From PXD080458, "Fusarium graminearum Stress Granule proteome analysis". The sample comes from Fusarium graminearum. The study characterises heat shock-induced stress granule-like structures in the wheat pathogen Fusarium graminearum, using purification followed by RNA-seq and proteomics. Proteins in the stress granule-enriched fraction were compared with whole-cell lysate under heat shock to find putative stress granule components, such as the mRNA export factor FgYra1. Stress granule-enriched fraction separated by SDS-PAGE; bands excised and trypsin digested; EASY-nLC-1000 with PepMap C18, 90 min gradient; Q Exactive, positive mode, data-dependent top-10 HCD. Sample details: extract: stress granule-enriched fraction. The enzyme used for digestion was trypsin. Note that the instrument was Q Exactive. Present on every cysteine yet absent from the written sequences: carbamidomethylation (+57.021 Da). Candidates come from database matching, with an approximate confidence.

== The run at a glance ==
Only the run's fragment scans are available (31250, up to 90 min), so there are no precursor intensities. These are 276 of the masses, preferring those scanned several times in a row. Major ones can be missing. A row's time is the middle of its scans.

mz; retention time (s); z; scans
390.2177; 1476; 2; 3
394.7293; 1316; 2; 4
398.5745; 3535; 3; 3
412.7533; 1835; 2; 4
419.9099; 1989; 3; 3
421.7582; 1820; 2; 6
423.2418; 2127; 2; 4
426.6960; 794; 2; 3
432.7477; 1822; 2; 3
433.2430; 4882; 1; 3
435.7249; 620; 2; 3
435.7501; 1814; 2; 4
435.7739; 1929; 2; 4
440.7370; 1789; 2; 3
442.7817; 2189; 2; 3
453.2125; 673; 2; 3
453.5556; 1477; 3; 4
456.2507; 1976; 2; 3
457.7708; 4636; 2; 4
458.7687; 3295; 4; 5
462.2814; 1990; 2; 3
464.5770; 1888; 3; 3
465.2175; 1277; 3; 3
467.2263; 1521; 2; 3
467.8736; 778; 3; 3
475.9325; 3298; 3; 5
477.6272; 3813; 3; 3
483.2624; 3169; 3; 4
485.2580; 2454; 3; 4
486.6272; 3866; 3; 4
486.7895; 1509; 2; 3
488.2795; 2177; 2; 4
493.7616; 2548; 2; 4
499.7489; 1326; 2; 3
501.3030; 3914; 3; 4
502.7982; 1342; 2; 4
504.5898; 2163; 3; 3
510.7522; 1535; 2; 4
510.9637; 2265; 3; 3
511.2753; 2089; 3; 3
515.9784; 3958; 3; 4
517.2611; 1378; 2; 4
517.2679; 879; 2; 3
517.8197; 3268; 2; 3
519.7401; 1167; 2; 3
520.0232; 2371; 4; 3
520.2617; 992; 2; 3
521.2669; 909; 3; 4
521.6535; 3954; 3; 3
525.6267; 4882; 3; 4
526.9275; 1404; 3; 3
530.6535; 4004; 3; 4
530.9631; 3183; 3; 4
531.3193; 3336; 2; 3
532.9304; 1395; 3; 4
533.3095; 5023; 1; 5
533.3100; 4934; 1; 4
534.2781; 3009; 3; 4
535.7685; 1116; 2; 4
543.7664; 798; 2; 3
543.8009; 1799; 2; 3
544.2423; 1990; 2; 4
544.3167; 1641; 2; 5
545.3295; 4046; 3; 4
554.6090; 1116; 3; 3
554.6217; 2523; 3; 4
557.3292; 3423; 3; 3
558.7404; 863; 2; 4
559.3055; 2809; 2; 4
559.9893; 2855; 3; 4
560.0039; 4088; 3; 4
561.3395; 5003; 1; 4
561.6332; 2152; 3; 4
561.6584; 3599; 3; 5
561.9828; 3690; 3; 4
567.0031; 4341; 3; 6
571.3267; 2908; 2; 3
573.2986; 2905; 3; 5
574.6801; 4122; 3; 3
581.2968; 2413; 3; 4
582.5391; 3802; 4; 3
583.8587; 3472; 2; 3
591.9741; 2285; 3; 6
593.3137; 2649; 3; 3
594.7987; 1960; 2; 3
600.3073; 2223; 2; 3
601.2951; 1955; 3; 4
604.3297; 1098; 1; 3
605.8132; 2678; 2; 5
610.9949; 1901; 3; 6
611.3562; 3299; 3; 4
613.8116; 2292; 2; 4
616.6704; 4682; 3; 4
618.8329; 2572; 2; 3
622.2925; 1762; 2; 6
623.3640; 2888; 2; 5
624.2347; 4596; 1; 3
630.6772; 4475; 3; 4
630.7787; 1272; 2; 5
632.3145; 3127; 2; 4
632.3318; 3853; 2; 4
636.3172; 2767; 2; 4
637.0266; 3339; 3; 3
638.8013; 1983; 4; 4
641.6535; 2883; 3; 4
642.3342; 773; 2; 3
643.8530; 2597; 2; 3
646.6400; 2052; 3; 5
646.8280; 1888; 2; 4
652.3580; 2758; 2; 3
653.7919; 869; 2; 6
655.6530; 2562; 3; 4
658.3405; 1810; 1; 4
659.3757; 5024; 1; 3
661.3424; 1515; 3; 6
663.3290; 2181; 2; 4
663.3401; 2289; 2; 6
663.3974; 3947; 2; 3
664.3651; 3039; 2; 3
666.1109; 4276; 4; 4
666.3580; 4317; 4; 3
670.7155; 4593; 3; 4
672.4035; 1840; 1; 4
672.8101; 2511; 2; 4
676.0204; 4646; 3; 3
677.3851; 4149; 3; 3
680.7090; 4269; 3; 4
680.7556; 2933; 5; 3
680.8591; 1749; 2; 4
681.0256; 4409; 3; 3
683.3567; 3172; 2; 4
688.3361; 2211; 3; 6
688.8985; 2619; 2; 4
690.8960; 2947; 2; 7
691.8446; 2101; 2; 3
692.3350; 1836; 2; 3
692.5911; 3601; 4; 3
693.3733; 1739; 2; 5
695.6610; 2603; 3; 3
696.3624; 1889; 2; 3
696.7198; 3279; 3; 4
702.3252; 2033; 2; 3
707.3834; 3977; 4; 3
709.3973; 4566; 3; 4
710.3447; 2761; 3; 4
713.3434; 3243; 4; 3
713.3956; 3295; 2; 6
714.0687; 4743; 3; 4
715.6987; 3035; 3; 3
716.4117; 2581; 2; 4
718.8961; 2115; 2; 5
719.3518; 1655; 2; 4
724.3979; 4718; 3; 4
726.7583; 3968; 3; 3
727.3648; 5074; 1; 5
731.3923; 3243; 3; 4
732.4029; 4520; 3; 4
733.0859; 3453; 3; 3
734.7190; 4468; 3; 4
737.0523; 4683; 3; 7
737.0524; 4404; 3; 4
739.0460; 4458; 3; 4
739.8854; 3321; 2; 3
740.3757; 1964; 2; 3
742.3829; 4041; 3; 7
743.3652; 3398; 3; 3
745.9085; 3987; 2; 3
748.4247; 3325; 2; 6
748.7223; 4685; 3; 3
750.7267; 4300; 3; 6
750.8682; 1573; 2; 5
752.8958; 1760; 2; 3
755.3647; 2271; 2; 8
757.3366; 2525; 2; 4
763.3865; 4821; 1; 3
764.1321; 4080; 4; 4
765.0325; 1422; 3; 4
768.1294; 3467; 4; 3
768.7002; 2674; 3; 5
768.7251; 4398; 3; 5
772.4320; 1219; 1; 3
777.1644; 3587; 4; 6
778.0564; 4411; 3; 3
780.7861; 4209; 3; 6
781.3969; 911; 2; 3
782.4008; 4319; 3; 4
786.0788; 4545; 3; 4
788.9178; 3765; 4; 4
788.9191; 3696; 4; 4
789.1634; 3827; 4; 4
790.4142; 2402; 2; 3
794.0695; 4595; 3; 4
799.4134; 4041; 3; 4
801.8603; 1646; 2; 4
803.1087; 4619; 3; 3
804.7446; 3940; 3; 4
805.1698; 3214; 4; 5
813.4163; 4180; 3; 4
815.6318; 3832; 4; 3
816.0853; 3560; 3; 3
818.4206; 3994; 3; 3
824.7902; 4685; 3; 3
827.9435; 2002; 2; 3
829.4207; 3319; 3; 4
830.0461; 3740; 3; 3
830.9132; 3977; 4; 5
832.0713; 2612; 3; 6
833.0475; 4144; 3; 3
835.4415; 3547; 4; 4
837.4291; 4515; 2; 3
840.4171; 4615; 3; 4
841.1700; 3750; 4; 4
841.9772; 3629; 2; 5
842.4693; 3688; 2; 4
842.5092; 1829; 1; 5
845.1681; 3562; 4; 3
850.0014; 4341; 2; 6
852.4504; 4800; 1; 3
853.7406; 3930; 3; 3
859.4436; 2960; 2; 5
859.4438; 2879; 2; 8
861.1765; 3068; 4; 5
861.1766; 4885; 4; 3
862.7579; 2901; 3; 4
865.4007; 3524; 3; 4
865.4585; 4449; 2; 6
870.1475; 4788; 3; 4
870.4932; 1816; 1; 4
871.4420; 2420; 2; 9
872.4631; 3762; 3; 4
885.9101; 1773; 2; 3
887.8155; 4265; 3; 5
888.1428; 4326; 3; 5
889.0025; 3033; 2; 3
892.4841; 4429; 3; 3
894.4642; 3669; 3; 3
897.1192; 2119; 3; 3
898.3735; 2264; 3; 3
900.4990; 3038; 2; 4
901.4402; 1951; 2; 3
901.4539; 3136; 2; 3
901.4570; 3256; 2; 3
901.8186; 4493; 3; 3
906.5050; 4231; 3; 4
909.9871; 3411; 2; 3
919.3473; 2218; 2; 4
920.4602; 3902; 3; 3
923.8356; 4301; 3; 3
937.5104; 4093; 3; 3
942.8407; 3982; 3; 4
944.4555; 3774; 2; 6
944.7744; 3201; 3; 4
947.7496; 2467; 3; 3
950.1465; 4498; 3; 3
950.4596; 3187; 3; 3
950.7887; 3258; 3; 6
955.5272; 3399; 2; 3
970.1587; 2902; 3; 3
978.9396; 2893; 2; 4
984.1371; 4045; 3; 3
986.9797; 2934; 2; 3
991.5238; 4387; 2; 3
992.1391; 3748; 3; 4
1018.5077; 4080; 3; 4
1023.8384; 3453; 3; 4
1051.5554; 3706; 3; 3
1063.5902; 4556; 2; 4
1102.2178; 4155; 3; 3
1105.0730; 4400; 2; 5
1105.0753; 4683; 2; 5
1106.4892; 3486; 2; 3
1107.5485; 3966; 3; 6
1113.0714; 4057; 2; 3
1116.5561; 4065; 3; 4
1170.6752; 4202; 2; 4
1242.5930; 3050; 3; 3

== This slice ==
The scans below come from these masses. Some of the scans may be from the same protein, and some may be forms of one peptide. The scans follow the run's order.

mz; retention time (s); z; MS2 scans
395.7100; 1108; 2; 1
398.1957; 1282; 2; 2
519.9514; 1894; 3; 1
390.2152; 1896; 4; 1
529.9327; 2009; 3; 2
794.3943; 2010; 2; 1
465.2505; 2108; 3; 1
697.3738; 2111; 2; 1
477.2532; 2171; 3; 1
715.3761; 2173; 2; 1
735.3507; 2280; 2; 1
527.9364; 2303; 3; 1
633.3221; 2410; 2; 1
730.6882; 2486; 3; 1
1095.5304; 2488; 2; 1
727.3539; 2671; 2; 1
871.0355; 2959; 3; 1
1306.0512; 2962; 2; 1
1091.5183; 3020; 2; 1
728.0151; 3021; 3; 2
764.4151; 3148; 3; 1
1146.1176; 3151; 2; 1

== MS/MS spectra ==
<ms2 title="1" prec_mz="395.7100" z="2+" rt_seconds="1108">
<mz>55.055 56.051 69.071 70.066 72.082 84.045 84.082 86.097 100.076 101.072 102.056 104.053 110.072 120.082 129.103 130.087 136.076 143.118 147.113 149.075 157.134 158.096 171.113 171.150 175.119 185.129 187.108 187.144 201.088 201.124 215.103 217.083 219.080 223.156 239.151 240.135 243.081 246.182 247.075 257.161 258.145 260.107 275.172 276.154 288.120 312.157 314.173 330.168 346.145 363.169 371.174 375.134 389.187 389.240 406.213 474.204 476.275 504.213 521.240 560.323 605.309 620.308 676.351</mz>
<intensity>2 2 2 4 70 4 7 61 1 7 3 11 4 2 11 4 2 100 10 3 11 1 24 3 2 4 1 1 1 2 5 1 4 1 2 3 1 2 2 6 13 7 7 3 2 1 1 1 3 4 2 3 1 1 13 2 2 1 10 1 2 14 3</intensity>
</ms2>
Likeliest peptide: AVVDMQK [99%]
Source protein: S-(hydroxymethyl)glutathione dehydrogenase (FUG_LOCUS35098, A0A2H3FJD4, Gibberella zeae)
Explained peaks:
- 147.11: y1
- 275.17: y2
- 406.21: y3
- 521.24: y4
- 620.31: y5
- 171.11: b2
- 129.10: y1-H2O
- 130.09: y1-NH3
- 257.16: y2-H2O
- 258.15: y2-NH3
- 389.19: y3-NH3
- 504.21: y4-NH3
- 143.12: a2
- 187.11: int VD-CO
- 215.10: int VD
- 219.08: int DM-CO
- 247.08: int DM
- 260.11: int MQ
- 346.15: int VDM
- 375.13: int DMQ
- 474.20: int VDMQ
- 72.08: immonium V
- 84.05: immonium Q-NH3
- 84.08: immonium K-NH3
- 101.07: immonium Q
- 104.05: immonium M
Probably co-isolated: IAESLEK [z=2] - b2 185.13, y2 276.15, b3 314.17, y3 389.24, y4 476.28, y6 676.35

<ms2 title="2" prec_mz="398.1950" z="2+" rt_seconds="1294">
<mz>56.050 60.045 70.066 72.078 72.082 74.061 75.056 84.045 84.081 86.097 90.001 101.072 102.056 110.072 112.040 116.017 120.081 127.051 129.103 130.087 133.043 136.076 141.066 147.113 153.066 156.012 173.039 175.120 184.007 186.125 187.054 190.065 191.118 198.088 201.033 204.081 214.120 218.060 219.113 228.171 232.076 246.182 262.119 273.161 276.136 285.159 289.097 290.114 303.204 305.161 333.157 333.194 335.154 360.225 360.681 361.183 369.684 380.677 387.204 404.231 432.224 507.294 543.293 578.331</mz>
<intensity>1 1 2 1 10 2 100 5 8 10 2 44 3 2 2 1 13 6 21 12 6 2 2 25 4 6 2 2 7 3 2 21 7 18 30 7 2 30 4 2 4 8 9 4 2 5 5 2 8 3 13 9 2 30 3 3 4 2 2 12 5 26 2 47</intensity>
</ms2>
Likeliest peptide: GCAFGGVK [99%]
Source protein: S-(hydroxymethyl)glutathione dehydrogenase (FUG_LOCUS35098, A0A2H3FJD4, Gibberella zeae)
Explained peaks:
- 147.11: y1
- 246.18: y2
- 303.20: y3
- 360.23: y4
- 507.29: y5
- 578.33: y6
- 369.68: y7++
- 218.06: b2
- 289.10: b3
- 129.10: y1-H2O
- 130.09: y1-NH3
- 228.17: y2-H2O
- 190.07: a2
- 214.12: int GGV
- 262.12: int FGG
- 276.14: int AFG
- 333.16: int AFGG
- 72.08: immonium V
- 84.08: immonium K-NH3
- 120.08: immonium F
- 133.04: immonium C(cam)

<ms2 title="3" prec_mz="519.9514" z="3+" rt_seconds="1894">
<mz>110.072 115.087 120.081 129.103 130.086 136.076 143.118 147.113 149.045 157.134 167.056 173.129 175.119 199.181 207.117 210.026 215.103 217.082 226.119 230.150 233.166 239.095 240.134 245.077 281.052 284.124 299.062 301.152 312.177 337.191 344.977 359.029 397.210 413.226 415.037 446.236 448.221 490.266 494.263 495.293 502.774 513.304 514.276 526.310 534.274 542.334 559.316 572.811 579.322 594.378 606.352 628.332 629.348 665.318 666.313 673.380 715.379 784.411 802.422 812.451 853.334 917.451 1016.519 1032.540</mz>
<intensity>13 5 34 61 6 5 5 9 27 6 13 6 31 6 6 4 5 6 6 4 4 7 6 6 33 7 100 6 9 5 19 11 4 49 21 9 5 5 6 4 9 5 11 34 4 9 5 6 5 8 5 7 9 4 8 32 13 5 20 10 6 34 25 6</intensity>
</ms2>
Likeliest peptide: KGDLKVDEFITHR [99%]
Source protein: S-(hydroxymethyl)glutathione dehydrogenase (FUG_LOCUS35098, A0A2H3FJD4, Gibberella zeae)
Explained peaks:
- 175.12: y1
- 312.18: y2
- 413.23: y3
- 207.12: y3++
- 526.31: y4
- 673.38: y5
- 337.19: y5++
- 802.42: y6
- 917.45: y7
- 1016.52: y8
- 572.81: y9++
- 629.35: y10++
- 715.38: y12++
- 301.15: b3
- 542.33: b5
- 1032.54: b9
- 784.41: y6-H2O
- 284.12: b3-NH3
- 397.21: b4-NH3
- 514.28: parent-NH3+++
- 215.10: int VD
- 217.08: int DE-CO
- 245.08: int DE
- 110.07: immonium H
- 120.08: immonium F

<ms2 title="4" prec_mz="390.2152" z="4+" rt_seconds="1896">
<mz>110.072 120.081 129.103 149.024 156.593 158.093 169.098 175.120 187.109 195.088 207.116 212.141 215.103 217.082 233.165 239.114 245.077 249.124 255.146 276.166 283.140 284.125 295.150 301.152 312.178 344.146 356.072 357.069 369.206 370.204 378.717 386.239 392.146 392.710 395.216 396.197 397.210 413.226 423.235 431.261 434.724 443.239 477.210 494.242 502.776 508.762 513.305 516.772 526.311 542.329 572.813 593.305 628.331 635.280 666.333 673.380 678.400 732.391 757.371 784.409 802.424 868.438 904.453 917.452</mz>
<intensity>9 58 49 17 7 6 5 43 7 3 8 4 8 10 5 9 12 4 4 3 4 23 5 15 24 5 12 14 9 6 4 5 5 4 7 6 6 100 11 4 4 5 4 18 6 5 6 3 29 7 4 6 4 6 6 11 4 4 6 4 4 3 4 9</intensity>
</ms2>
The same neutral mass as scan 3, at another charge and at about the same time. Recurring here: scan 3's y2, y3, y3++, y4, y5, y6, y7 and y9++.
Likeliest peptide: KGDLKVDEFITHR [99%]
Source protein: S-(hydroxymethyl)glutathione dehydrogenase (FUG_LOCUS35098, A0A2H3FJD4, Gibberella zeae)
Explained peaks:
- 175.12: y1
- 312.18: y2
- 156.59: y2++
- 413.23: y3
- 207.12: y3++
- 526.31: y4
- 673.38: y5
- 802.42: y6
- 917.45: y7
- 508.76: y8++
- 572.81: y9++
- 301.15: b3
- 542.33: b5
- 378.72: b7++
- 443.24: b8++
- 516.77: b9++
- 158.09: y1-NH3
- 295.15: y2-NH3
- 395.22: y3-H2O
- 396.20: y3-NH3
- 255.15: y4-NH3++
- 784.41: y6-H2O
- 392.71: y6-H2O++
- 169.10: b2-NH3
- 283.14: b3-H2O
- 284.13: b3-NH3
- 397.21: b4-NH3
- 370.20: b7-NH3++
- 868.44: b8-NH3
- 434.72: b8-NH3++
- 187.11: int VD-CO
- 215.10: int VD
- 217.08: int DE-CO
- 239.11: int TH
- 245.08: int DE
- 344.15: int VDE
- 392.15: int DEF
- 110.07: immonium H
- 120.08: immonium F

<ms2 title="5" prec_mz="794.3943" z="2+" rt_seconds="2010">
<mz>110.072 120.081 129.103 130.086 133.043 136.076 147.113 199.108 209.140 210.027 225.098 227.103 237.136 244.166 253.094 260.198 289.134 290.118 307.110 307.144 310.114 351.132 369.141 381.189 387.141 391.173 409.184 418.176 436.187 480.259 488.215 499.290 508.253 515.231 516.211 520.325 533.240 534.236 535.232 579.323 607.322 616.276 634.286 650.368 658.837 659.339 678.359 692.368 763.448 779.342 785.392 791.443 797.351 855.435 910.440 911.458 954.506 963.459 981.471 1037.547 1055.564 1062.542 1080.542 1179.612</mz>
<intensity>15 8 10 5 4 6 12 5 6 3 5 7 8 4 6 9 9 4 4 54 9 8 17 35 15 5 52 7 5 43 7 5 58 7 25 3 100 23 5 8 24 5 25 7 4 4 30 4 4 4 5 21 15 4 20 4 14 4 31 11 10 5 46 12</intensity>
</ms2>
Likeliest peptide: VGDHVVALYTPECK [99%]
Source protein: S-(hydroxymethyl)glutathione dehydrogenase (FUG_LOCUS35098, A0A2H3FJD4, Gibberella zeae)
Explained peaks:
- 147.11: y1
- 307.14: y2
- 436.19: y3
- 533.24: y4
- 634.29: y5
- 797.35: y6
- 910.44: y7
- 981.47: y8
- 1080.54: y9
- 1179.61: y10
- 658.84: y11++
- 409.18: b4
- 508.25: b5
- 607.32: b6
- 678.36: b7
- 791.44: b8
- 954.51: b9
- 1055.56: b10
- 130.09: y1-NH3
- 289.13: y2-H2O
- 290.12: y2-NH3
- 418.18: y3-H2O
- 515.23: y4-H2O
- 516.21: y4-NH3
- 616.28: y5-H2O
- 779.34: y6-H2O
- 963.46: y8-H2O
- 1062.54: y9-H2O
- 391.17: b4-H2O
- 1037.55: b10-H2O
- 129.10: a2
- 381.19: a4
- 480.26: a5
- 579.32: a6
- 650.37: a7
- 763.45: a8
- 785.39: parent-H2O++
- 199.11: int TP
- 209.14: int HV-CO
- 225.10: int DH-CO
- 227.10: int PE
- 237.14: int HV
- 253.09: int DH
- 310.11: int GDH
- 110.07: immonium H
- 133.04: immonium C(cam)
- 136.08: immonium Y
- 659.34: y11++ iso1

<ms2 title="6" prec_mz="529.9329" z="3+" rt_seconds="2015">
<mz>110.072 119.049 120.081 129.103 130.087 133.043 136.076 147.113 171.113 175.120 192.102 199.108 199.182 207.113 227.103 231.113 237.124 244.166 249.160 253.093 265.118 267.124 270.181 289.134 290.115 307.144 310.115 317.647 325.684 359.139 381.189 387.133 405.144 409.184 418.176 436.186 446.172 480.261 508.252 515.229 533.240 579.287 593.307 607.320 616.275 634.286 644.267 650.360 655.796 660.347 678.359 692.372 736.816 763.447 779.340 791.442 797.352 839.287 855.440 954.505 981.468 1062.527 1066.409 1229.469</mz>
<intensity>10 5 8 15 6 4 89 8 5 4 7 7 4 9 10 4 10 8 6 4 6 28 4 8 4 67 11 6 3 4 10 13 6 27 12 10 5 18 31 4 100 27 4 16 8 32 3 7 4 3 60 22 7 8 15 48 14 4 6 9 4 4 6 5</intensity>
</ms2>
The same neutral mass as scan 5, in a different charge state and at about the same time. The peaks in common include that scan's b9, y1, y2, y3, y4, y5, y6 and y8.
Likeliest peptide: VGDHVVALYTPECK [99%]
Source protein: S-(hydroxymethyl)glutathione dehydrogenase (FUG_LOCUS35098, A0A2H3FJD4, Gibberella zeae)
Explained peaks:
- 147.11: y1
- 307.14: y2
- 436.19: y3
- 533.24: y4
- 267.12: y4++
- 634.29: y5
- 317.65: y5++
- 797.35: y6
- 981.47: y8
- 409.18: b4
- 508.25: b5
- 607.32: b6
- 678.36: b7
- 791.44: b8
- 954.51: b9
- 130.09: y1-NH3
- 289.13: y2-H2O
- 290.12: y2-NH3
- 418.18: y3-H2O
- 515.23: y4-H2O
- 616.28: y5-H2O
- 779.34: y6-H2O
- 1062.53: y9-H2O
- 660.35: b7-H2O
- 129.10: a2
- 381.19: a4
- 650.36: a7
- 763.45: a8
- 171.11: int VA
- 199.11: int TP
- 227.10: int PE
- 237.12: int YT-CO
- 253.09: int DH
- 265.12: int YT
- 270.18: int VVA
- 310.12: int GDH
- 387.13: int PEC
- 110.07: immonium H
- 133.04: immonium C(cam)
- 136.08: immonium Y

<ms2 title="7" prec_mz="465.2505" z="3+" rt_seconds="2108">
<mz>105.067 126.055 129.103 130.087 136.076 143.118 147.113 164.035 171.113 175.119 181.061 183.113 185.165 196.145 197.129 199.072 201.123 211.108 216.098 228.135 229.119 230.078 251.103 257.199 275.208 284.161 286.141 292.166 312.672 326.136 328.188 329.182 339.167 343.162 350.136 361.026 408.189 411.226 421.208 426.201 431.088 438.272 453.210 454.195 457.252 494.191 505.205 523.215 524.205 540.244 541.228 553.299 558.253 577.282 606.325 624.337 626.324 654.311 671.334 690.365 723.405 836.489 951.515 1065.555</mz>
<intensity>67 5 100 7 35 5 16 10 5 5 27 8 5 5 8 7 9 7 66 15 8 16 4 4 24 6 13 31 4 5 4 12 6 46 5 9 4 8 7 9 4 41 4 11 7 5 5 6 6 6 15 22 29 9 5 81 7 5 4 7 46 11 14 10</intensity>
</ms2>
Likeliest peptide: SQLNDLVADYKK [99%]
Source protein: S-(hydroxymethyl)glutathione dehydrogenase (FUG_LOCUS35098, A0A2H3FJD4, Gibberella zeae)
Explained peaks:
- 147.11: y1
- 275.21: y2
- 438.27: y3
- 553.30: y4
- 624.34: y5
- 312.67: y5++
- 723.41: y6
- 836.49: y7
- 951.52: y8
- 1065.56: y9
- 216.10: b2
- 329.18: b3
- 558.25: b5
- 671.33: b6
- 129.10: y1-H2O
- 130.09: y1-NH3
- 257.20: y2-H2O
- 606.33: y5-H2O
- 199.07: b2-NH3
- 426.20: b4-NH3
- 540.24: b5-H2O
- 541.23: b5-NH3
- 654.31: b6-NH3
- 143.12: int VA-CO
- 171.11: int VA
- 201.12: int DL-CO
- 228.14: int LN
- 229.12: int DL
- 230.08: int ND
- 286.14: int VAD
- 292.17: int YK
- 328.19: int DLV
- 343.16: int LND
- 350.14: int ADY
- 136.08: immonium Y

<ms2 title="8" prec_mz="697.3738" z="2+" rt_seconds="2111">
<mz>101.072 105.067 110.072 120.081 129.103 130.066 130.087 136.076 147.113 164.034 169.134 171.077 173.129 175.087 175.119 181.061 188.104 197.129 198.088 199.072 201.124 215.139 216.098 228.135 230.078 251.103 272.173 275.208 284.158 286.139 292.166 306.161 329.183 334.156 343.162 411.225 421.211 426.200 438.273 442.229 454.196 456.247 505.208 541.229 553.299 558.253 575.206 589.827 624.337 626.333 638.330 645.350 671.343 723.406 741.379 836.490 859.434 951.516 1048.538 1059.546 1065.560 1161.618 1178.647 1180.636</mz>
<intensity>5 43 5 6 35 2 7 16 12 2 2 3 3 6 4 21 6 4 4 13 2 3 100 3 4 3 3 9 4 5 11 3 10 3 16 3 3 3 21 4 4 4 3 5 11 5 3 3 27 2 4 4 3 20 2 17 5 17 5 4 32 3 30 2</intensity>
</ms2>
Same neutral mass as scan 7, at another charge and at about the same time. Recurring here: that scan's y2, y3, y4, y5, y6, y7, y8 and y9.
Likeliest peptide: SQLNDLVADYKK [90%]
Source protein: S-(hydroxymethyl)glutathione dehydrogenase (FUG_LOCUS35098, A0A2H3FJD4, Gibberella zeae)
Explained peaks:
- 147.11: y1
- 275.21: y2
- 438.27: y3
- 553.30: y4
- 624.34: y5
- 723.41: y6
- 836.49: y7
- 951.52: y8
- 1065.56: y9
- 1178.65: y10
- 589.83: y10++
- 216.10: b2
- 329.18: b3
- 558.25: b5
- 671.34: b6
- 129.10: y1-H2O
- 130.09: y1-NH3
- 1048.54: y9-NH3
- 1161.62: y10-NH3
- 198.09: b2-H2O
- 199.07: b2-NH3
- 426.20: b4-NH3
- 541.23: b5-NH3
- 188.10: a2
- 228.14: int LN
- 230.08: int ND
- 286.14: int VAD
- 292.17: int YK
- 343.16: int LND
- 442.23: int NDLV
- 456.25: int LNDL
- 101.07: immonium Q
- 136.08: immonium Y

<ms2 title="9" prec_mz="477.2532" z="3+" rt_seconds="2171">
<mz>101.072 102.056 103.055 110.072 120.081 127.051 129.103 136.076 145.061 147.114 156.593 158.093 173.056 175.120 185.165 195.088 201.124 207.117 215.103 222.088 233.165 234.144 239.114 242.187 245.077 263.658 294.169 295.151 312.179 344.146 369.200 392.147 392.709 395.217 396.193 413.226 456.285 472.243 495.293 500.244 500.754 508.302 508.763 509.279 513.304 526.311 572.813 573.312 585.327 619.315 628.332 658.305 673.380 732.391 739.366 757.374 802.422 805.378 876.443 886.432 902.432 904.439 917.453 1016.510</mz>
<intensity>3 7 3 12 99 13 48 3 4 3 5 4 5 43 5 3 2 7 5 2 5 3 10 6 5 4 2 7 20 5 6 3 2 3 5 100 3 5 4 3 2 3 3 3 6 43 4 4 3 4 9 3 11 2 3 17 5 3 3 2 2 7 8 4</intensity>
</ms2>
Relative to scan 4, this peptide measures about 128.09 Da lighter. The peaks in common include scan 4's y3, y3++, y4, y5, y6, y7, y8++ and y9++. Moved by the same mass: that scan's b3 to 173.06 (b2 here).
Likeliest peptide: GDLKVDEFITHR [99%]
Source protein: S-(hydroxymethyl)glutathione dehydrogenase (FUG_LOCUS35098, A0A2H3FJD4, Gibberella zeae)
Explained peaks:
- 175.12: y1
- 312.18: y2
- 156.59: y2++
- 413.23: y3
- 207.12: y3++
- 526.31: y4
- 263.66: y4++
- 673.38: y5
- 802.42: y6
- 917.45: y7
- 1016.51: y8
- 508.76: y8++
- 572.81: y9++
- 173.06: b2
- 513.30: b5
- 628.33: b6
- 757.37: b7
- 904.44: b8
- 158.09: y1-NH3
- 294.17: y2-H2O
- 295.15: y2-NH3
- 395.22: y3-H2O
- 508.30: y4-H2O
- 509.28: y4-NH3
- 392.71: y6-H2O++
- 500.24: y8-NH3++
- 495.29: b5-H2O
- 739.37: b7-H2O
- 886.43: b8-H2O
- 500.75: b9-NH3++
- 619.32: b11-H2O++
- 145.06: a2
- 876.44: a8
- 215.10: int VD
- 239.11: int TH
- 242.19: int LK
- 245.08: int DE
- 344.15: int VDE
- 392.15: int DEF
- 456.29: int DLKV
- 472.24: int KVDE
- 102.06: immonium E
- 110.07: immonium H
- 120.08: immonium F
- 573.31: y9++ iso1

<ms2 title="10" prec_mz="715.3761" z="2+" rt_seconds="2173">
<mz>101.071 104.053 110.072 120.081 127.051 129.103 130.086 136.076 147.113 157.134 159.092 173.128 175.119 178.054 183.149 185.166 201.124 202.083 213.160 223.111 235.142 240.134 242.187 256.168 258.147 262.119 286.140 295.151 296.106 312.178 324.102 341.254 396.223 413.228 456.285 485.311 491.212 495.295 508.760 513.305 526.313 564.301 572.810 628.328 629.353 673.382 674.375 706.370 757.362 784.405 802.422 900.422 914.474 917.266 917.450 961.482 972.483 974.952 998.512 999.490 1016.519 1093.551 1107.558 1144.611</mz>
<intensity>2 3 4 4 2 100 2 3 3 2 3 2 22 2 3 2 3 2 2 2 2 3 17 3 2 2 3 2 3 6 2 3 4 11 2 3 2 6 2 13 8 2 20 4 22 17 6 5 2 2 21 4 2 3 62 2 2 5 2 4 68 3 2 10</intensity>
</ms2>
Same neutral mass as scan 9, at another charge and at about the same time. The peaks in common include scan 9's y3, y4, y5, y6, y7, y8, y8++ and y9++.
Likeliest peptide: GDLKVDEFITHR [99%]
Source protein: S-(hydroxymethyl)glutathione dehydrogenase (FUG_LOCUS35098, A0A2H3FJD4, Gibberella zeae)
Explained peaks:
- 175.12: y1
- 312.18: y2
- 413.23: y3
- 526.31: y4
- 673.38: y5
- 802.42: y6
- 917.45: y7
- 1016.52: y8
- 508.76: y8++
- 1144.61: y9
- 572.81: y9++
- 629.35: y10++
- 286.14: b3
- 513.31: b5
- 628.33: b6
- 295.15: y2-NH3
- 784.41: y6-H2O
- 900.42: y7-NH3
- 998.51: y8-H2O
- 999.49: y8-NH3
- 564.30: y9-NH3++
- 396.22: b4-H2O
- 495.30: b5-H2O
- 258.15: a3
- 485.31: a5
- 706.37: parent-H2O++
- 242.19: int LK
- 341.25: int LKV
- 456.29: int DLKV
- 491.21: int VDEF
- 110.07: immonium H
- 120.08: immonium F

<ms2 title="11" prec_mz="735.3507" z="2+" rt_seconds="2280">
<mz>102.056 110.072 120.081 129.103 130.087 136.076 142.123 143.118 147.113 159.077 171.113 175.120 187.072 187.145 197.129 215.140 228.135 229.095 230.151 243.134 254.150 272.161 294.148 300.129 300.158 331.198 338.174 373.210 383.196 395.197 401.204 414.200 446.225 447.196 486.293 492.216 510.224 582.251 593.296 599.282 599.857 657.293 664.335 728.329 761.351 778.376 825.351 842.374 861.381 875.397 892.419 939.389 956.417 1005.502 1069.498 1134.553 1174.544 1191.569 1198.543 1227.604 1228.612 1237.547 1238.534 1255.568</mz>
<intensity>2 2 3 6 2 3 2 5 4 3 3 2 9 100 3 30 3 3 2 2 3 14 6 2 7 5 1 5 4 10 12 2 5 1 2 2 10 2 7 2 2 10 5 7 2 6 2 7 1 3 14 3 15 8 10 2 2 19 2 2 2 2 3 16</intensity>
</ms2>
Likeliest peptide: TLGEINNAFDTM[Oxidation]K [99%]
Source protein: S-(hydroxymethyl)glutathione dehydrogenase (FUG_LOCUS35098, A0A2H3FJD4, Gibberella zeae)
Explained peaks:
- 147.11: y1
- 294.15: y2
- 395.20: y3
- 510.22: y4
- 657.29: y5
- 728.33: y6
- 842.37: y7
- 956.42: y8
- 1069.50: y9
- 1198.54: y10
- 1255.57: y11
- 215.14: b2
- 272.16: b3
- 401.20: b4
- 129.10: y1-H2O
- 130.09: y1-NH3
- 230.15: y2-CH4SO
- 331.20: y3-CH4SO
- 446.23: y4-CH4SO
- 492.22: y4-H2O
- 593.30: y5-CH4SO
- 664.34: y6-CH4SO
- 778.38: y7-CH4SO
- 825.35: y7-NH3
- 892.42: y8-CH4SO
- 939.39: y8-NH3
- 1005.50: y9-CH4SO
- 1191.57: y11-CH4SO
- 1237.55: y11-H2O
- 1238.53: y11-NH3
- 197.13: b2-H2O
- 254.15: b3-H2O
- 383.20: b4-H2O
- 187.15: a2
- 373.21: a4
- 143.12: int LG-CO
- 159.08: int GE-CO
- 171.11: int LG
- 187.07: int GE
- 228.14: int IN
- 229.10: int NN
- 243.13: int EI
- 300.13: int NNA
- 300.16: int LGE
- 414.20: int GEIN
- 447.20: int NNAF
- 102.06: immonium E
- 120.08: immonium F

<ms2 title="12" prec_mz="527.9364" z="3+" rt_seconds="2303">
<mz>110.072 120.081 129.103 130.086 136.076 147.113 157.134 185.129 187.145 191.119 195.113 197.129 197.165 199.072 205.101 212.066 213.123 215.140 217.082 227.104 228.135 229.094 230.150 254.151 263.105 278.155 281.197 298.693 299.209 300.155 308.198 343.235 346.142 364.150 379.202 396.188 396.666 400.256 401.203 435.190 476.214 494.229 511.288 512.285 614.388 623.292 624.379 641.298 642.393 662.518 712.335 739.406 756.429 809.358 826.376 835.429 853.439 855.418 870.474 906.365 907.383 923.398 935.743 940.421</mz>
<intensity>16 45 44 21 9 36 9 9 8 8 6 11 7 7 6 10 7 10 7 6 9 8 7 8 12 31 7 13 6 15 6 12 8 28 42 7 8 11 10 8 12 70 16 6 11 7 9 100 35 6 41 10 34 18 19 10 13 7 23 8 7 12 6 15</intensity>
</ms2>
Likeliest peptide: KTLGEINNAFDTMK [99%]
Source protein: S-(hydroxymethyl)glutathione dehydrogenase (FUG_LOCUS35098, A0A2H3FJD4, Gibberella zeae)
Explained peaks:
- 147.11: y1
- 278.16: y2
- 379.20: y3
- 494.23: y4
- 641.30: y5
- 712.34: y6
- 826.38: y7
- 940.42: y8
- 230.15: b2
- 343.24: b3
- 400.26: b4
- 756.43: b7
- 870.47: b8
- 129.10: y1-H2O
- 130.09: y1-NH3
- 476.21: y4-H2O
- 623.29: y5-H2O
- 809.36: y7-NH3
- 923.40: y8-NH3
- 213.12: b2-NH3
- 511.29: b5-H2O
- 624.38: b6-H2O
- 739.41: b7-NH3
- 853.44: b8-NH3
- 187.15: int TL-CO
- 197.13: int TL-H2O
- 199.07: int DT-H2O
- 215.14: int TL
- 217.08: int DT
- 228.14: int IN
- 229.09: int NN
- 263.11: int FD
- 300.16: int LGE
- 346.14: int FDT-H2O
- 364.15: int FDT
- 401.20: int TLGE
- 435.19: int AFDT
- 120.08: immonium F

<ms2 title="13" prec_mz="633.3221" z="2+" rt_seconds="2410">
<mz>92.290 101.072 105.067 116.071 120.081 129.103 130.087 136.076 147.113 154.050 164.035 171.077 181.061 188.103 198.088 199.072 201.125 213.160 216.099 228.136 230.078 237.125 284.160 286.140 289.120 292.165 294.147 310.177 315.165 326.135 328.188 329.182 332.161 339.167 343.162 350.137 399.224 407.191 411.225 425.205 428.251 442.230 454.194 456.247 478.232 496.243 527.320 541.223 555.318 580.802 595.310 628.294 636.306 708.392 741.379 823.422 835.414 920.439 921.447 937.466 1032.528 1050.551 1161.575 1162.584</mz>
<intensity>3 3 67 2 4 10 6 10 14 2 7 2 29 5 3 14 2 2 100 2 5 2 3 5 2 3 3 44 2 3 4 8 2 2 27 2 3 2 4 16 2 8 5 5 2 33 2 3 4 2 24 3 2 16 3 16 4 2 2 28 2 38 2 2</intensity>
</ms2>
Relative to scan 7, the neutral mass is about 128.10 Da lighter. Shared peaks include scan 7's b2, b3 and y1. Moved by the same mass: that scan's y3 to 310.18 (y2 here), y4 to 425.21 (y3 here), y5 to 496.24 (y4 here), y6 to 595.31 (y5 here), y7 to 708.39 (y6 here).
Likeliest peptide: SQLNDLVADYK [99%]
Source protein: S-(hydroxymethyl)glutathione dehydrogenase (FUG_LOCUS35098, A0A2H3FJD4, Gibberella zeae)
Explained peaks:
- 147.11: y1
- 310.18: y2
- 425.21: y3
- 496.24: y4
- 595.31: y5
- 708.39: y6
- 823.42: y7
- 937.47: y8
- 1050.55: y9
- 216.10: b2
- 329.18: b3
- 129.10: y1-H2O
- 130.09: y1-NH3
- 292.17: y2-H2O
- 407.19: y3-H2O
- 478.23: y4-H2O
- 920.44: y8-NH3
- 1161.58: y10-NH3
- 580.80: y10-H2O++
- 198.09: b2-H2O
- 199.07: b2-NH3
- 541.22: b5-NH3
- 188.10: a2
- 213.16: int LV
- 228.14: int LN
- 230.08: int ND
- 286.14: int VAD
- 328.19: int DLV
- 343.16: int LND
- 350.14: int ADY
- 399.22: int DLVA
- 442.23: int NDLV
- 456.25: int LNDL
- 101.07: immonium Q
- 136.08: immonium Y
- 921.45: y8-NH3 iso1
- 1162.58: y10-NH3 iso1

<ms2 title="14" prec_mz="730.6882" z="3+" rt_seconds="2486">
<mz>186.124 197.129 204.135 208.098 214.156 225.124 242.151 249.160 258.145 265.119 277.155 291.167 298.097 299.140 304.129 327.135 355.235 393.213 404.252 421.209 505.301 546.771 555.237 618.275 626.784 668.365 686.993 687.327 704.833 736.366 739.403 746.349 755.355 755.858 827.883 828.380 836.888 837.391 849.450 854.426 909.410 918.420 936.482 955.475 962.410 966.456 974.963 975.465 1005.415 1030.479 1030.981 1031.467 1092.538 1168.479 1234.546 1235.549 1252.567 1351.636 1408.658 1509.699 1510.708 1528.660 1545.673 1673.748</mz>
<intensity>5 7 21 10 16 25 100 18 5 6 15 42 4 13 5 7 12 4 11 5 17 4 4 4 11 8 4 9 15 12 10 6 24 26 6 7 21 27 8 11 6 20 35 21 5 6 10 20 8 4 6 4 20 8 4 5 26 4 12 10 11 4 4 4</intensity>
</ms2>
Likeliest peptide: IQIYYTGVCHTDAYTLSGK [99%]
Source protein: S-(hydroxymethyl)glutathione dehydrogenase (FUG_LOCUS35098, A0A2H3FJD4, Gibberella zeae)
Explained peaks:
- 204.14: y2
- 291.17: y3
- 404.25: y4
- 505.30: y5
- 668.37: y6
- 739.40: y7
- 854.43: y8
- 955.48: y9
- 1092.54: y10
- 546.77: y10++
- 1252.57: y11
- 626.78: y11++
- 1351.64: y12
- 1408.66: y13
- 704.83: y13++
- 1509.70: y14
- 755.36: y14++
- 836.89: y15++
- 918.42: y16++
- 974.96: y17++
- 242.15: b2
- 355.24: b3
- 186.12: y2-H2O
- 1234.55: y11-H2O
- 1235.55: y11-NH3
- 618.28: y11-NH3++
- 746.35: y14-H2O++
- 827.88: y15-H2O++
- 828.38: y15-NH3++
- 909.41: y16-H2O++
- 966.46: y17-NH3++
- 1030.48: y18-NH3++
- 225.12: b2-NH3
- 214.16: a2
- 249.16: int IY-CO
- 258.15: int TGV
- 265.12: int YT
- 277.16: int IY
- 298.10: int CH
- 299.14: int YY-CO
- 327.14: int YY
- 421.21: int YTGV
- 755.86: y14++ iso1
- 837.39: y15++ iso1
- 975.47: y17++ iso1
- 1030.98: y18-NH3++ iso1
- 1510.71: y14 iso1

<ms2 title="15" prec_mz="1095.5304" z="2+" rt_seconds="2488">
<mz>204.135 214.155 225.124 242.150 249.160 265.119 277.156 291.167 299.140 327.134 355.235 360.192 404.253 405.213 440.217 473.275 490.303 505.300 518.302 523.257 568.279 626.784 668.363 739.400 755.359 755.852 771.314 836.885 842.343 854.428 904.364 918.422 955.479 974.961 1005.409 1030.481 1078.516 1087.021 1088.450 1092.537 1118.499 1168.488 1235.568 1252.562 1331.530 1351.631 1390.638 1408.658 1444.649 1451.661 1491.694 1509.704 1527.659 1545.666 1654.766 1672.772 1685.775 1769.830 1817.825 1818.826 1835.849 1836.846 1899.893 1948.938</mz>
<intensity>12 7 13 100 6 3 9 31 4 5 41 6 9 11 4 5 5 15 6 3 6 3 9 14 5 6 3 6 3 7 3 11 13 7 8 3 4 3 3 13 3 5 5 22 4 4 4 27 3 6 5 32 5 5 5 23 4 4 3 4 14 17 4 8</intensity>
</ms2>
Same neutral mass as scan 14, in a different charge state and at about the same time. The peaks in common include that scan's y11++, y12, y13, y14, y14++, y15++, y16++ and y17++.
Likeliest peptide: IQIYYTGVCHTDAYTLSGK [99%]
Source protein: S-(hydroxymethyl)glutathione dehydrogenase (FUG_LOCUS35098, A0A2H3FJD4, Gibberella zeae)
Explained peaks:
- 204.14: y2
- 291.17: y3
- 404.25: y4
- 505.30: y5
- 668.36: y6
- 739.40: y7
- 854.43: y8
- 955.48: y9
- 1092.54: y10
- 1252.56: y11
- 626.78: y11++
- 1351.63: y12
- 1408.66: y13
- 1509.70: y14
- 755.36: y14++
- 1672.77: y15
- 836.89: y15++
- 1835.85: y16
- 918.42: y16++
- 1948.94: y17
- 974.96: y17++
- 242.15: b2
- 355.24: b3
- 518.30: b4
- 1451.66: b12
- 1685.78: b14
- 1899.89: b16
- 1390.64: y13-H2O
- 1491.69: y14-H2O
- 1654.77: y15-H2O
- 1817.83: y16-H2O
- 1818.83: y16-NH3
- 1030.48: y18-NH3++
- 225.12: b2-NH3
- 214.16: a2
- 490.30: a4
- 1087.02: parent-NH3++
- 249.16: int IY-CO
- 265.12: int YT
- 277.16: int IY
- 299.14: int YY-CO
- 327.13: int YY
- 405.21: int QIY
- 440.22: int IYY
- 568.28: int QIYY
- 1836.85: y16 iso1

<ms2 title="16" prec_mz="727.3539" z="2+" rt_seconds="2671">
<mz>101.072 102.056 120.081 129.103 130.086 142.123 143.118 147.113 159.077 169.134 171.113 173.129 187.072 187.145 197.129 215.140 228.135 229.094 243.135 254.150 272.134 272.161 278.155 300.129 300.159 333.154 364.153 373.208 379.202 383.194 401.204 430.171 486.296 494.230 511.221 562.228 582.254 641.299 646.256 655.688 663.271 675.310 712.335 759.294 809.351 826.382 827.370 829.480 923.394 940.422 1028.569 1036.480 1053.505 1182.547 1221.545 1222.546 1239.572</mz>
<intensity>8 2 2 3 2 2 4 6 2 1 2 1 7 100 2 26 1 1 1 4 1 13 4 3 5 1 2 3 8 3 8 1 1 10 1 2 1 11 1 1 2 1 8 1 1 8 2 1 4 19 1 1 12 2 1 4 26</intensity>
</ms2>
Relative to scan 11, this peptide measures about 15.99 Da lighter. The peaks in common include that scan's b2, b3, b4 and y1. Shifted by that mass: that scan's y2 to 278.16, y3 to 379.20, y4 to 494.23, y5 to 641.30, y6 to 712.34.
Likeliest peptide: TLGEINNAFDTMK [99%]
Source protein: S-(hydroxymethyl)glutathione dehydrogenase (FUG_LOCUS35098, A0A2H3FJD4, Gibberella zeae)
Explained peaks:
- 147.11: y1
- 278.16: y2
- 379.20: y3
- 494.23: y4
- 641.30: y5
- 712.34: y6
- 826.38: y7
- 940.42: y8
- 1053.51: y9
- 1182.55: y10
- 1239.57: y11
- 215.14: b2
- 272.16: b3
- 401.20: b4
- 129.10: y1-H2O
- 130.09: y1-NH3
- 809.35: y7-NH3
- 923.39: y8-NH3
- 1036.48: y9-NH3
- 1222.55: y11-NH3
- 197.13: b2-H2O
- 254.15: b3-H2O
- 383.19: b4-H2O
- 187.15: a2
- 373.21: a4
- 143.12: int LG-CO
- 159.08: int GE-CO
- 171.11: int LG
- 187.07: int GE
- 228.14: int IN
- 229.09: int NN
- 243.14: int EI
- 300.13: int NNA
- 333.15: int NAF
- 364.15: int FDT
- 102.06: immonium E
- 120.08: immonium F

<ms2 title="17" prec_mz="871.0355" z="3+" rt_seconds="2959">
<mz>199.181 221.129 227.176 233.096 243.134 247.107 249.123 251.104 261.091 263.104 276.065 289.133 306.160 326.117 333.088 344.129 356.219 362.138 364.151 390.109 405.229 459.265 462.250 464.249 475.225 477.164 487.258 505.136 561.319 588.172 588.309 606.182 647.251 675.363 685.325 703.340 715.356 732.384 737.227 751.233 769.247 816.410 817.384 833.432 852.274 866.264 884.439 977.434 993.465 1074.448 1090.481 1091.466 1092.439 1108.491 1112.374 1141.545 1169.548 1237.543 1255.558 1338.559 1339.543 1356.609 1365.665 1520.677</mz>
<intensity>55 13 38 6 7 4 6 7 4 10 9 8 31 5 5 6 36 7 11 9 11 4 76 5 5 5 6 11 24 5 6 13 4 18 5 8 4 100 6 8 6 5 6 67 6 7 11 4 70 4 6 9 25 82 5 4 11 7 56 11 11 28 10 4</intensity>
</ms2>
Likeliest peptide: LIEMTDGGCDYTFDCTGNVGVMR [99%]
Source protein: S-(hydroxymethyl)glutathione dehydrogenase (FUG_LOCUS35098, A0A2H3FJD4, Gibberella zeae)
Explained peaks:
- 306.16: y2
- 405.23: y3
- 462.25: y4
- 561.32: y5
- 675.36: y6
- 732.38: y7
- 833.43: y8
- 993.47: y9
- 1108.49: y10
- 1255.56: y11
- 1356.61: y12
- 227.18: b2
- 356.22: b3
- 487.26: b4
- 588.31: b5
- 703.34: b6
- 817.38: b8
- 1092.44: b10
- 289.13: y2-NH3
- 715.36: y7-NH3
- 816.41: y8-NH3
- 1090.48: y10-H2O
- 1091.47: y10-NH3
- 1237.54: y11-H2O
- 685.33: b6-H2O
- 199.18: a2
- 459.27: a4
- 221.13: int TF-CO
- 233.10: int MT
- 243.13: int IE
- 249.12: int TF
- 261.09: int EM
- 263.10: int FD
- 276.07: int CD
- 333.09: int GCD
- 344.13: int EMT-H2O
- 362.14: int EMT
- 364.15: int TFD
- 390.11: int DGGC
- 475.23: int IEMT
- 477.16: int EMTD

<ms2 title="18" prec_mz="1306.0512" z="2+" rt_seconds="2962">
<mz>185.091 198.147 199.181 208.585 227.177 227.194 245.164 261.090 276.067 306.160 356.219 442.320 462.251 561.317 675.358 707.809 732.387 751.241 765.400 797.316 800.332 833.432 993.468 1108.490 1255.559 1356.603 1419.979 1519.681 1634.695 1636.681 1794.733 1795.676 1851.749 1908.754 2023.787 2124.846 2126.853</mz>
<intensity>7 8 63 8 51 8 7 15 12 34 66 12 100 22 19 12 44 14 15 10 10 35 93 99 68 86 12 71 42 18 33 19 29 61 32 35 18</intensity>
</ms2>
Same neutral mass as scan 17, in a different charge state and at about the same time. The peaks in common include that scan's y5, y6, y7, y8, y9, y10, y11 and y12.
Likeliest peptide: LIEMTDGGCDYTFDCTGNVGVMR [99%]
Source protein: S-(hydroxymethyl)glutathione dehydrogenase (FUG_LOCUS35098, A0A2H3FJD4, Gibberella zeae)
Explained peaks:
- 306.16: y2
- 462.25: y4
- 561.32: y5
- 675.36: y6
- 732.39: y7
- 833.43: y8
- 993.47: y9
- 1108.49: y10
- 1255.56: y11
- 1356.60: y12
- 1519.68: y13
- 1634.70: y14
- 1794.73: y15
- 1851.75: y16
- 1908.75: y17
- 2023.79: y18
- 2124.85: y19
- 227.18: b2
- 356.22: b3
- 199.18: a2
- 261.09: int EM
- 276.07: int CD

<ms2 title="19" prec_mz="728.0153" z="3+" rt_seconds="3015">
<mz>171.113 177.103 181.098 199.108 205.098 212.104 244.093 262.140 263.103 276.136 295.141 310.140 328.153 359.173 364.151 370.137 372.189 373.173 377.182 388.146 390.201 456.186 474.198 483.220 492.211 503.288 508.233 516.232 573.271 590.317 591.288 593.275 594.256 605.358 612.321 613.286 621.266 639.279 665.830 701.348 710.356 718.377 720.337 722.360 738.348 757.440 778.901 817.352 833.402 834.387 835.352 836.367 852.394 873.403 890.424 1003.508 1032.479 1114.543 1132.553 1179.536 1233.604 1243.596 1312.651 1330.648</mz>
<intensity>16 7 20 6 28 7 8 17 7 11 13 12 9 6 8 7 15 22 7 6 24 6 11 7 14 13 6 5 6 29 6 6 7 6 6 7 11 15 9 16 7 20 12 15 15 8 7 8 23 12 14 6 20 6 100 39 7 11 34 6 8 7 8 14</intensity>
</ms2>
Likeliest peptide: FGATDFVNPTELGDQSIQDK [99%]
Source protein: S-(hydroxymethyl)glutathione dehydrogenase (FUG_LOCUS35098, A0A2H3FJD4, Gibberella zeae)
Explained peaks:
- 262.14: y2
- 390.20: y3
- 503.29: y4
- 590.32: y5
- 718.38: y6
- 833.40: y7
- 890.42: y8
- 1003.51: y9
- 1132.55: y10
- 1233.60: y11
- 1330.65: y12
- 665.83: y12++
- 205.10: b2
- 276.14: b3
- 377.18: b4
- 492.21: b5
- 639.28: b6
- 738.35: b7
- 852.39: b8
- 1179.54: b11
- 372.19: y3-H2O
- 373.17: y3-NH3
- 701.35: y6-NH3
- 873.40: y8-NH3
- 1114.54: y10-H2O
- 1312.65: y12-H2O
- 359.17: b4-H2O
- 474.20: b5-H2O
- 621.27: b6-H2O
- 720.34: b7-H2O
- 834.39: b8-H2O
- 1032.48: b10-H2O
- 177.10: a2
- 710.36: a7
- 171.11: int LG
- 181.10: int PT-H2O
- 199.11: int PT
- 212.10: int NP
- 244.09: int DQ
- 263.10: int DF
- 310.14: int PTE-H2O
- 328.15: int PTE
- 364.15: int TDF
- 388.15: int GDQS
- 613.29: int PTELGD

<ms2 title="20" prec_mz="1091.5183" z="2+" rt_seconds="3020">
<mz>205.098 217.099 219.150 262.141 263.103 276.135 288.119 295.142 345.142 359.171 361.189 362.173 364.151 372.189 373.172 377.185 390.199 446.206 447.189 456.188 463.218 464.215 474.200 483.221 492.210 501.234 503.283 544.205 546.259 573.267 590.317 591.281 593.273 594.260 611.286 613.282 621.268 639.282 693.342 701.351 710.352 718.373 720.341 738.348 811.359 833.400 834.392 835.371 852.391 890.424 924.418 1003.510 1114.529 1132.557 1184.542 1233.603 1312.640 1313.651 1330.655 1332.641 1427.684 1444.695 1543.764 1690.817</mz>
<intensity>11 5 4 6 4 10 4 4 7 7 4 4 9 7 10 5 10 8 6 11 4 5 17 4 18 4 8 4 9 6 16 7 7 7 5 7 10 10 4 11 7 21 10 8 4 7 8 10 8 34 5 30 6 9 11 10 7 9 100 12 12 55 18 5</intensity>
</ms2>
The same neutral mass as scan 19, in a different charge state and at about the same time. Recurring here: that scan's y5, y6, y7, y8, y9, y10, y11 and y12.
Likeliest peptide: FGATDFVNPTELGDQSIQDK [99%]
Source protein: S-(hydroxymethyl)glutathione dehydrogenase (FUG_LOCUS35098, A0A2H3FJD4, Gibberella zeae)
Explained peaks:
- 262.14: y2
- 390.20: y3
- 503.28: y4
- 590.32: y5
- 718.37: y6
- 833.40: y7
- 890.42: y8
- 1003.51: y9
- 1132.56: y10
- 1233.60: y11
- 1330.66: y12
- 1444.70: y13
- 1543.76: y14
- 1690.82: y15
- 205.10: b2
- 276.14: b3
- 377.19: b4
- 492.21: b5
- 639.28: b6
- 738.35: b7
- 852.39: b8
- 372.19: y3-H2O
- 373.17: y3-NH3
- 701.35: y6-NH3
- 1312.64: y12-H2O
- 359.17: b4-H2O
- 474.20: b5-H2O
- 621.27: b6-H2O
- 720.34: b7-H2O
- 835.37: b8-NH3
- 464.22: a5
- 611.29: a6
- 710.35: a7
- 263.10: int DF
- 288.12: int ATD
- 345.14: int GATD
- 361.19: int FVN
- 362.17: int DFV
- 364.15: int TDF
- 463.22: int TDFV
- 613.28: int PTELGD
- 1313.65: y12-H2O iso1

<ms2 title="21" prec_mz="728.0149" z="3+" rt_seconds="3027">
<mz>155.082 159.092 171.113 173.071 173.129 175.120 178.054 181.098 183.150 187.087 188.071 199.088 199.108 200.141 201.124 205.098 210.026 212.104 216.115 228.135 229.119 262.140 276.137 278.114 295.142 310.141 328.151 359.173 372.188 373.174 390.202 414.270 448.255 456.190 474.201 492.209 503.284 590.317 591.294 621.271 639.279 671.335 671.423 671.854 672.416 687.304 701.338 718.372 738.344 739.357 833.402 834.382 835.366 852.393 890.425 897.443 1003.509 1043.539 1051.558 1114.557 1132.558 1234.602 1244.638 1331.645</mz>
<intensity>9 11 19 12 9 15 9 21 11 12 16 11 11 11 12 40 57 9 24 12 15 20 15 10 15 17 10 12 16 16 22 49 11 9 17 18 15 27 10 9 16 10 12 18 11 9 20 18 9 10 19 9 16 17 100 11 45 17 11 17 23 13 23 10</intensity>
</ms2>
Same neutral mass as scan 20, in a different charge state and at about the same time. Shared peaks include that scan's y3, y4, y5, y6, y7, y8, y9 and y10.
Likeliest peptide: FGATDFVNPTELGDQSIQDK [99%]
Source protein: S-(hydroxymethyl)glutathione dehydrogenase (FUG_LOCUS35098, A0A2H3FJD4, Gibberella zeae)
Explained peaks:
- 262.14: y2
- 390.20: y3
- 503.28: y4
- 590.32: y5
- 718.37: y6
- 833.40: y7
- 890.43: y8
- 1003.51: y9
- 1132.56: y10
- 205.10: b2
- 276.14: b3
- 492.21: b5
- 639.28: b6
- 738.34: b7
- 852.39: b8
- 372.19: y3-H2O
- 373.17: y3-NH3
- 1114.56: y10-H2O
- 187.09: b2-H2O
- 359.17: b4-H2O
- 474.20: b5-H2O
- 621.27: b6-H2O
- 834.38: b8-H2O
- 835.37: b8-NH3
- 1331.65: b13-H2O
- 171.11: int LG
- 173.13: int SI-CO
- 181.10: int PT-H2O
- 199.11: int PT
- 201.12: int SI
- 212.10: int NP
- 310.14: int PTE-H2O
- 328.15: int PTE

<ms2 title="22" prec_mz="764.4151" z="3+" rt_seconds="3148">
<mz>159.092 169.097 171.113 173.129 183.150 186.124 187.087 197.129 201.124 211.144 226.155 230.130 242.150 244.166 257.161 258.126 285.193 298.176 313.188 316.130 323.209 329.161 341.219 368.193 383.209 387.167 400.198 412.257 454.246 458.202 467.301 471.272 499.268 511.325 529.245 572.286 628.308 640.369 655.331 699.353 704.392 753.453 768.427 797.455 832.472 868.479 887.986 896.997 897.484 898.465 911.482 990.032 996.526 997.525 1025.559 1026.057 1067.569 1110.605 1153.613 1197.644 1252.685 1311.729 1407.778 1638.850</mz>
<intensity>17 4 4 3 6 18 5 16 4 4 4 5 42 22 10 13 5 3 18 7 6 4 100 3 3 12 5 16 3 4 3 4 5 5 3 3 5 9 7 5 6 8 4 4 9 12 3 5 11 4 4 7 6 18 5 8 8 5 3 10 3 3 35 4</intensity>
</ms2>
Likeliest peptide: AAVAWEAGKPLSIEDIEVAPPK [99%]
Source protein: S-(hydroxymethyl)glutathione dehydrogenase (FUG_LOCUS35098, A0A2H3FJD4, Gibberella zeae)
Explained peaks:
- 244.17: y2
- 341.22: y3
- 171.11: y3++
- 412.26: y4
- 511.33: y5
- 640.37: y6
- 753.45: y7
- 868.48: y8
- 997.53: y9
- 1110.61: y10
- 1197.64: y11
- 1407.78: y13
- 704.39: y13++
- 832.47: y16++
- 897.00: y17++
- 990.03: y18++
- 1025.56: y19++
- 242.15: b3
- 313.19: b4
- 499.27: b5
- 628.31: b6
- 699.35: b7
- 226.16: y2-H2O
- 323.21: y3-H2O
- 887.99: y17-H2O++
- 285.19: a4
- 471.27: a5
- 169.10: int AP
- 173.13: int LS-CO
- 183.15: int PL-CO
- 186.12: int GK
- 201.12: int LS
- 211.14: int PL
- 230.13: int AW-CO
- 257.16: int AGK
- 258.13: int AW
- 298.18: int PLS
- 316.13: int WE
- 387.17: int AWE
- 458.20: int AWEA
- 655.33: int PLSIED
- 159.09: immonium W
- 1026.06: y19++ iso1

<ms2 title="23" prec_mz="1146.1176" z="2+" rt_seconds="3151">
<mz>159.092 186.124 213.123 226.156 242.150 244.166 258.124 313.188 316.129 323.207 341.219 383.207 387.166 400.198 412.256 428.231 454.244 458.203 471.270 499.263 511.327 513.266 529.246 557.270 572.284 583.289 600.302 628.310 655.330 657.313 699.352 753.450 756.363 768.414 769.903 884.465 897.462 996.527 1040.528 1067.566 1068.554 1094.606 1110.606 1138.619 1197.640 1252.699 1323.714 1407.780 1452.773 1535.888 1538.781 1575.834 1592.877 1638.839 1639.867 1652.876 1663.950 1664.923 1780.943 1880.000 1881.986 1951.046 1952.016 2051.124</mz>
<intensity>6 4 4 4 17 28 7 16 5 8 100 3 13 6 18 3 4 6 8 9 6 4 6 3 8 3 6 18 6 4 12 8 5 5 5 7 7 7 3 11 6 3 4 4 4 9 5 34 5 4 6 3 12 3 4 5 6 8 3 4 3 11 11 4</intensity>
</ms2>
The same neutral mass as scan 22, at another charge and at about the same time. The peaks in common include scan 22's y2, y3, y4, y5, y7, y10, y11 and y13.
Likeliest peptide: AAVAWEAGKPLSIEDIEVAPPK [99%]
Source protein: S-(hydroxymethyl)glutathione dehydrogenase (FUG_LOCUS35098, A0A2H3FJD4, Gibberella zeae)
Explained peaks:
- 244.17: y2
- 341.22: y3
- 412.26: y4
- 511.33: y5
- 753.45: y7
- 1110.61: y10
- 1197.64: y11
- 1407.78: y13
- 1535.89: y14
- 1592.88: y15
- 1663.95: y16
- 242.15: b3
- 313.19: b4
- 499.26: b5
- 628.31: b6
- 699.35: b7
- 756.36: b8
- 884.47: b9
- 1094.61: b11
- 1538.78: b15
- 769.90: b15++
- 1780.94: b17
- 1880.00: b18
- 1951.05: b19
- 226.16: y2-H2O
- 323.21: y3-H2O
- 1575.83: y15-NH3
- 471.27: a5
- 186.12: int GK
- 258.12: int AW
- 316.13: int WE
- 387.17: int AWE
- 428.23: int AVAW
- 458.20: int AWEA
- 655.33: int PLSIED
- 159.09: immonium W

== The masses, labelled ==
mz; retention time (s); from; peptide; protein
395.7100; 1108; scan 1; AVVDMQK; S-(hydroxymethyl)glutathione dehydrogenase (A0A2H3FJD4)
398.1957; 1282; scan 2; GCAFGGVK; S-(hydroxymethyl)glutathione dehydrogenase (A0A2H3FJD4)
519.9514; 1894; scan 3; KGDLKVDEFITHR; S-(hydroxymethyl)glutathione dehydrogenase (A0A2H3FJD4)
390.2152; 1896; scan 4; KGDLKVDEFITHR; S-(hydroxymethyl)glutathione dehydrogenase (A0A2H3FJD4)
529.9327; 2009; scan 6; VGDHVVALYTPECK; S-(hydroxymethyl)glutathione dehydrogenase (A0A2H3FJD4)
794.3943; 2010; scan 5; VGDHVVALYTPECK; S-(hydroxymethyl)glutathione dehydrogenase (A0A2H3FJD4)
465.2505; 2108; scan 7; SQLNDLVADYKK; S-(hydroxymethyl)glutathione dehydrogenase (A0A2H3FJD4)
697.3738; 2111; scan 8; SQLNDLVADYKK; S-(hydroxymethyl)glutathione dehydrogenase (A0A2H3FJD4)
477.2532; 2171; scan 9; GDLKVDEFITHR; S-(hydroxymethyl)glutathione dehydrogenase (A0A2H3FJD4)
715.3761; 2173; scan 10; GDLKVDEFITHR; S-(hydroxymethyl)glutathione dehydrogenase (A0A2H3FJD4)
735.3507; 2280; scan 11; TLGEINNAFDTM[Oxidation]K; S-(hydroxymethyl)glutathione dehydrogenase (A0A2H3FJD4)
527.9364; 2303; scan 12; KTLGEINNAFDTMK; S-(hydroxymethyl)glutathione dehydrogenase (A0A2H3FJD4)
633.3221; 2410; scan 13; SQLNDLVADYK; S-(hydroxymethyl)glutathione dehydrogenase (A0A2H3FJD4)
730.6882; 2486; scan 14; IQIYYTGVCHTDAYTLSGK; S-(hydroxymethyl)glutathione dehydrogenase (A0A2H3FJD4)
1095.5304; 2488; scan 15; IQIYYTGVCHTDAYTLSGK; S-(hydroxymethyl)glutathione dehydrogenase (A0A2H3FJD4)
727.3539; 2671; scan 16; TLGEINNAFDTMK; S-(hydroxymethyl)glutathione dehydrogenase (A0A2H3FJD4)
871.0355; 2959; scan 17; LIEMTDGGCDYTFDCTGNVGVMR; S-(hydroxymethyl)glutathione dehydrogenase (A0A2H3FJD4)
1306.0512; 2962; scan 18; LIEMTDGGCDYTFDCTGNVGVMR; S-(hydroxymethyl)glutathione dehydrogenase (A0A2H3FJD4)
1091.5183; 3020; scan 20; FGATDFVNPTELGDQSIQDK; S-(hydroxymethyl)glutathione dehydrogenase (A0A2H3FJD4)
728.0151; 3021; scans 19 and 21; FGATDFVNPTELGDQSIQDK; S-(hydroxymethyl)glutathione dehydrogenase (A0A2H3FJD4)
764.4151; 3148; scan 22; AAVAWEAGKPLSIEDIEVAPPK; S-(hydroxymethyl)glutathione dehydrogenase (A0A2H3FJD4)
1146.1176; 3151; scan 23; AAVAWEAGKPLSIEDIEVAPPK; S-(hydroxymethyl)glutathione dehydrogenase (A0A2H3FJD4)

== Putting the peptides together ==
- Scans 1, 2, 3, 4, 5, 6, 7, 8, 9, 10, 11, 12, 13, 14, 15, 16, 17, 18, 19, 20, 21, 22 and 23: 13 peptides of S-(hydroxymethyl)glutathione dehydrogenase (FUG_LOCUS35098, A0A2H3FJD4, Gibberella zeae). These scans cover residues 12-33, 39-57, 87-100, 237-279, 319-326, 329-366 and 373-379 of its 384 residues.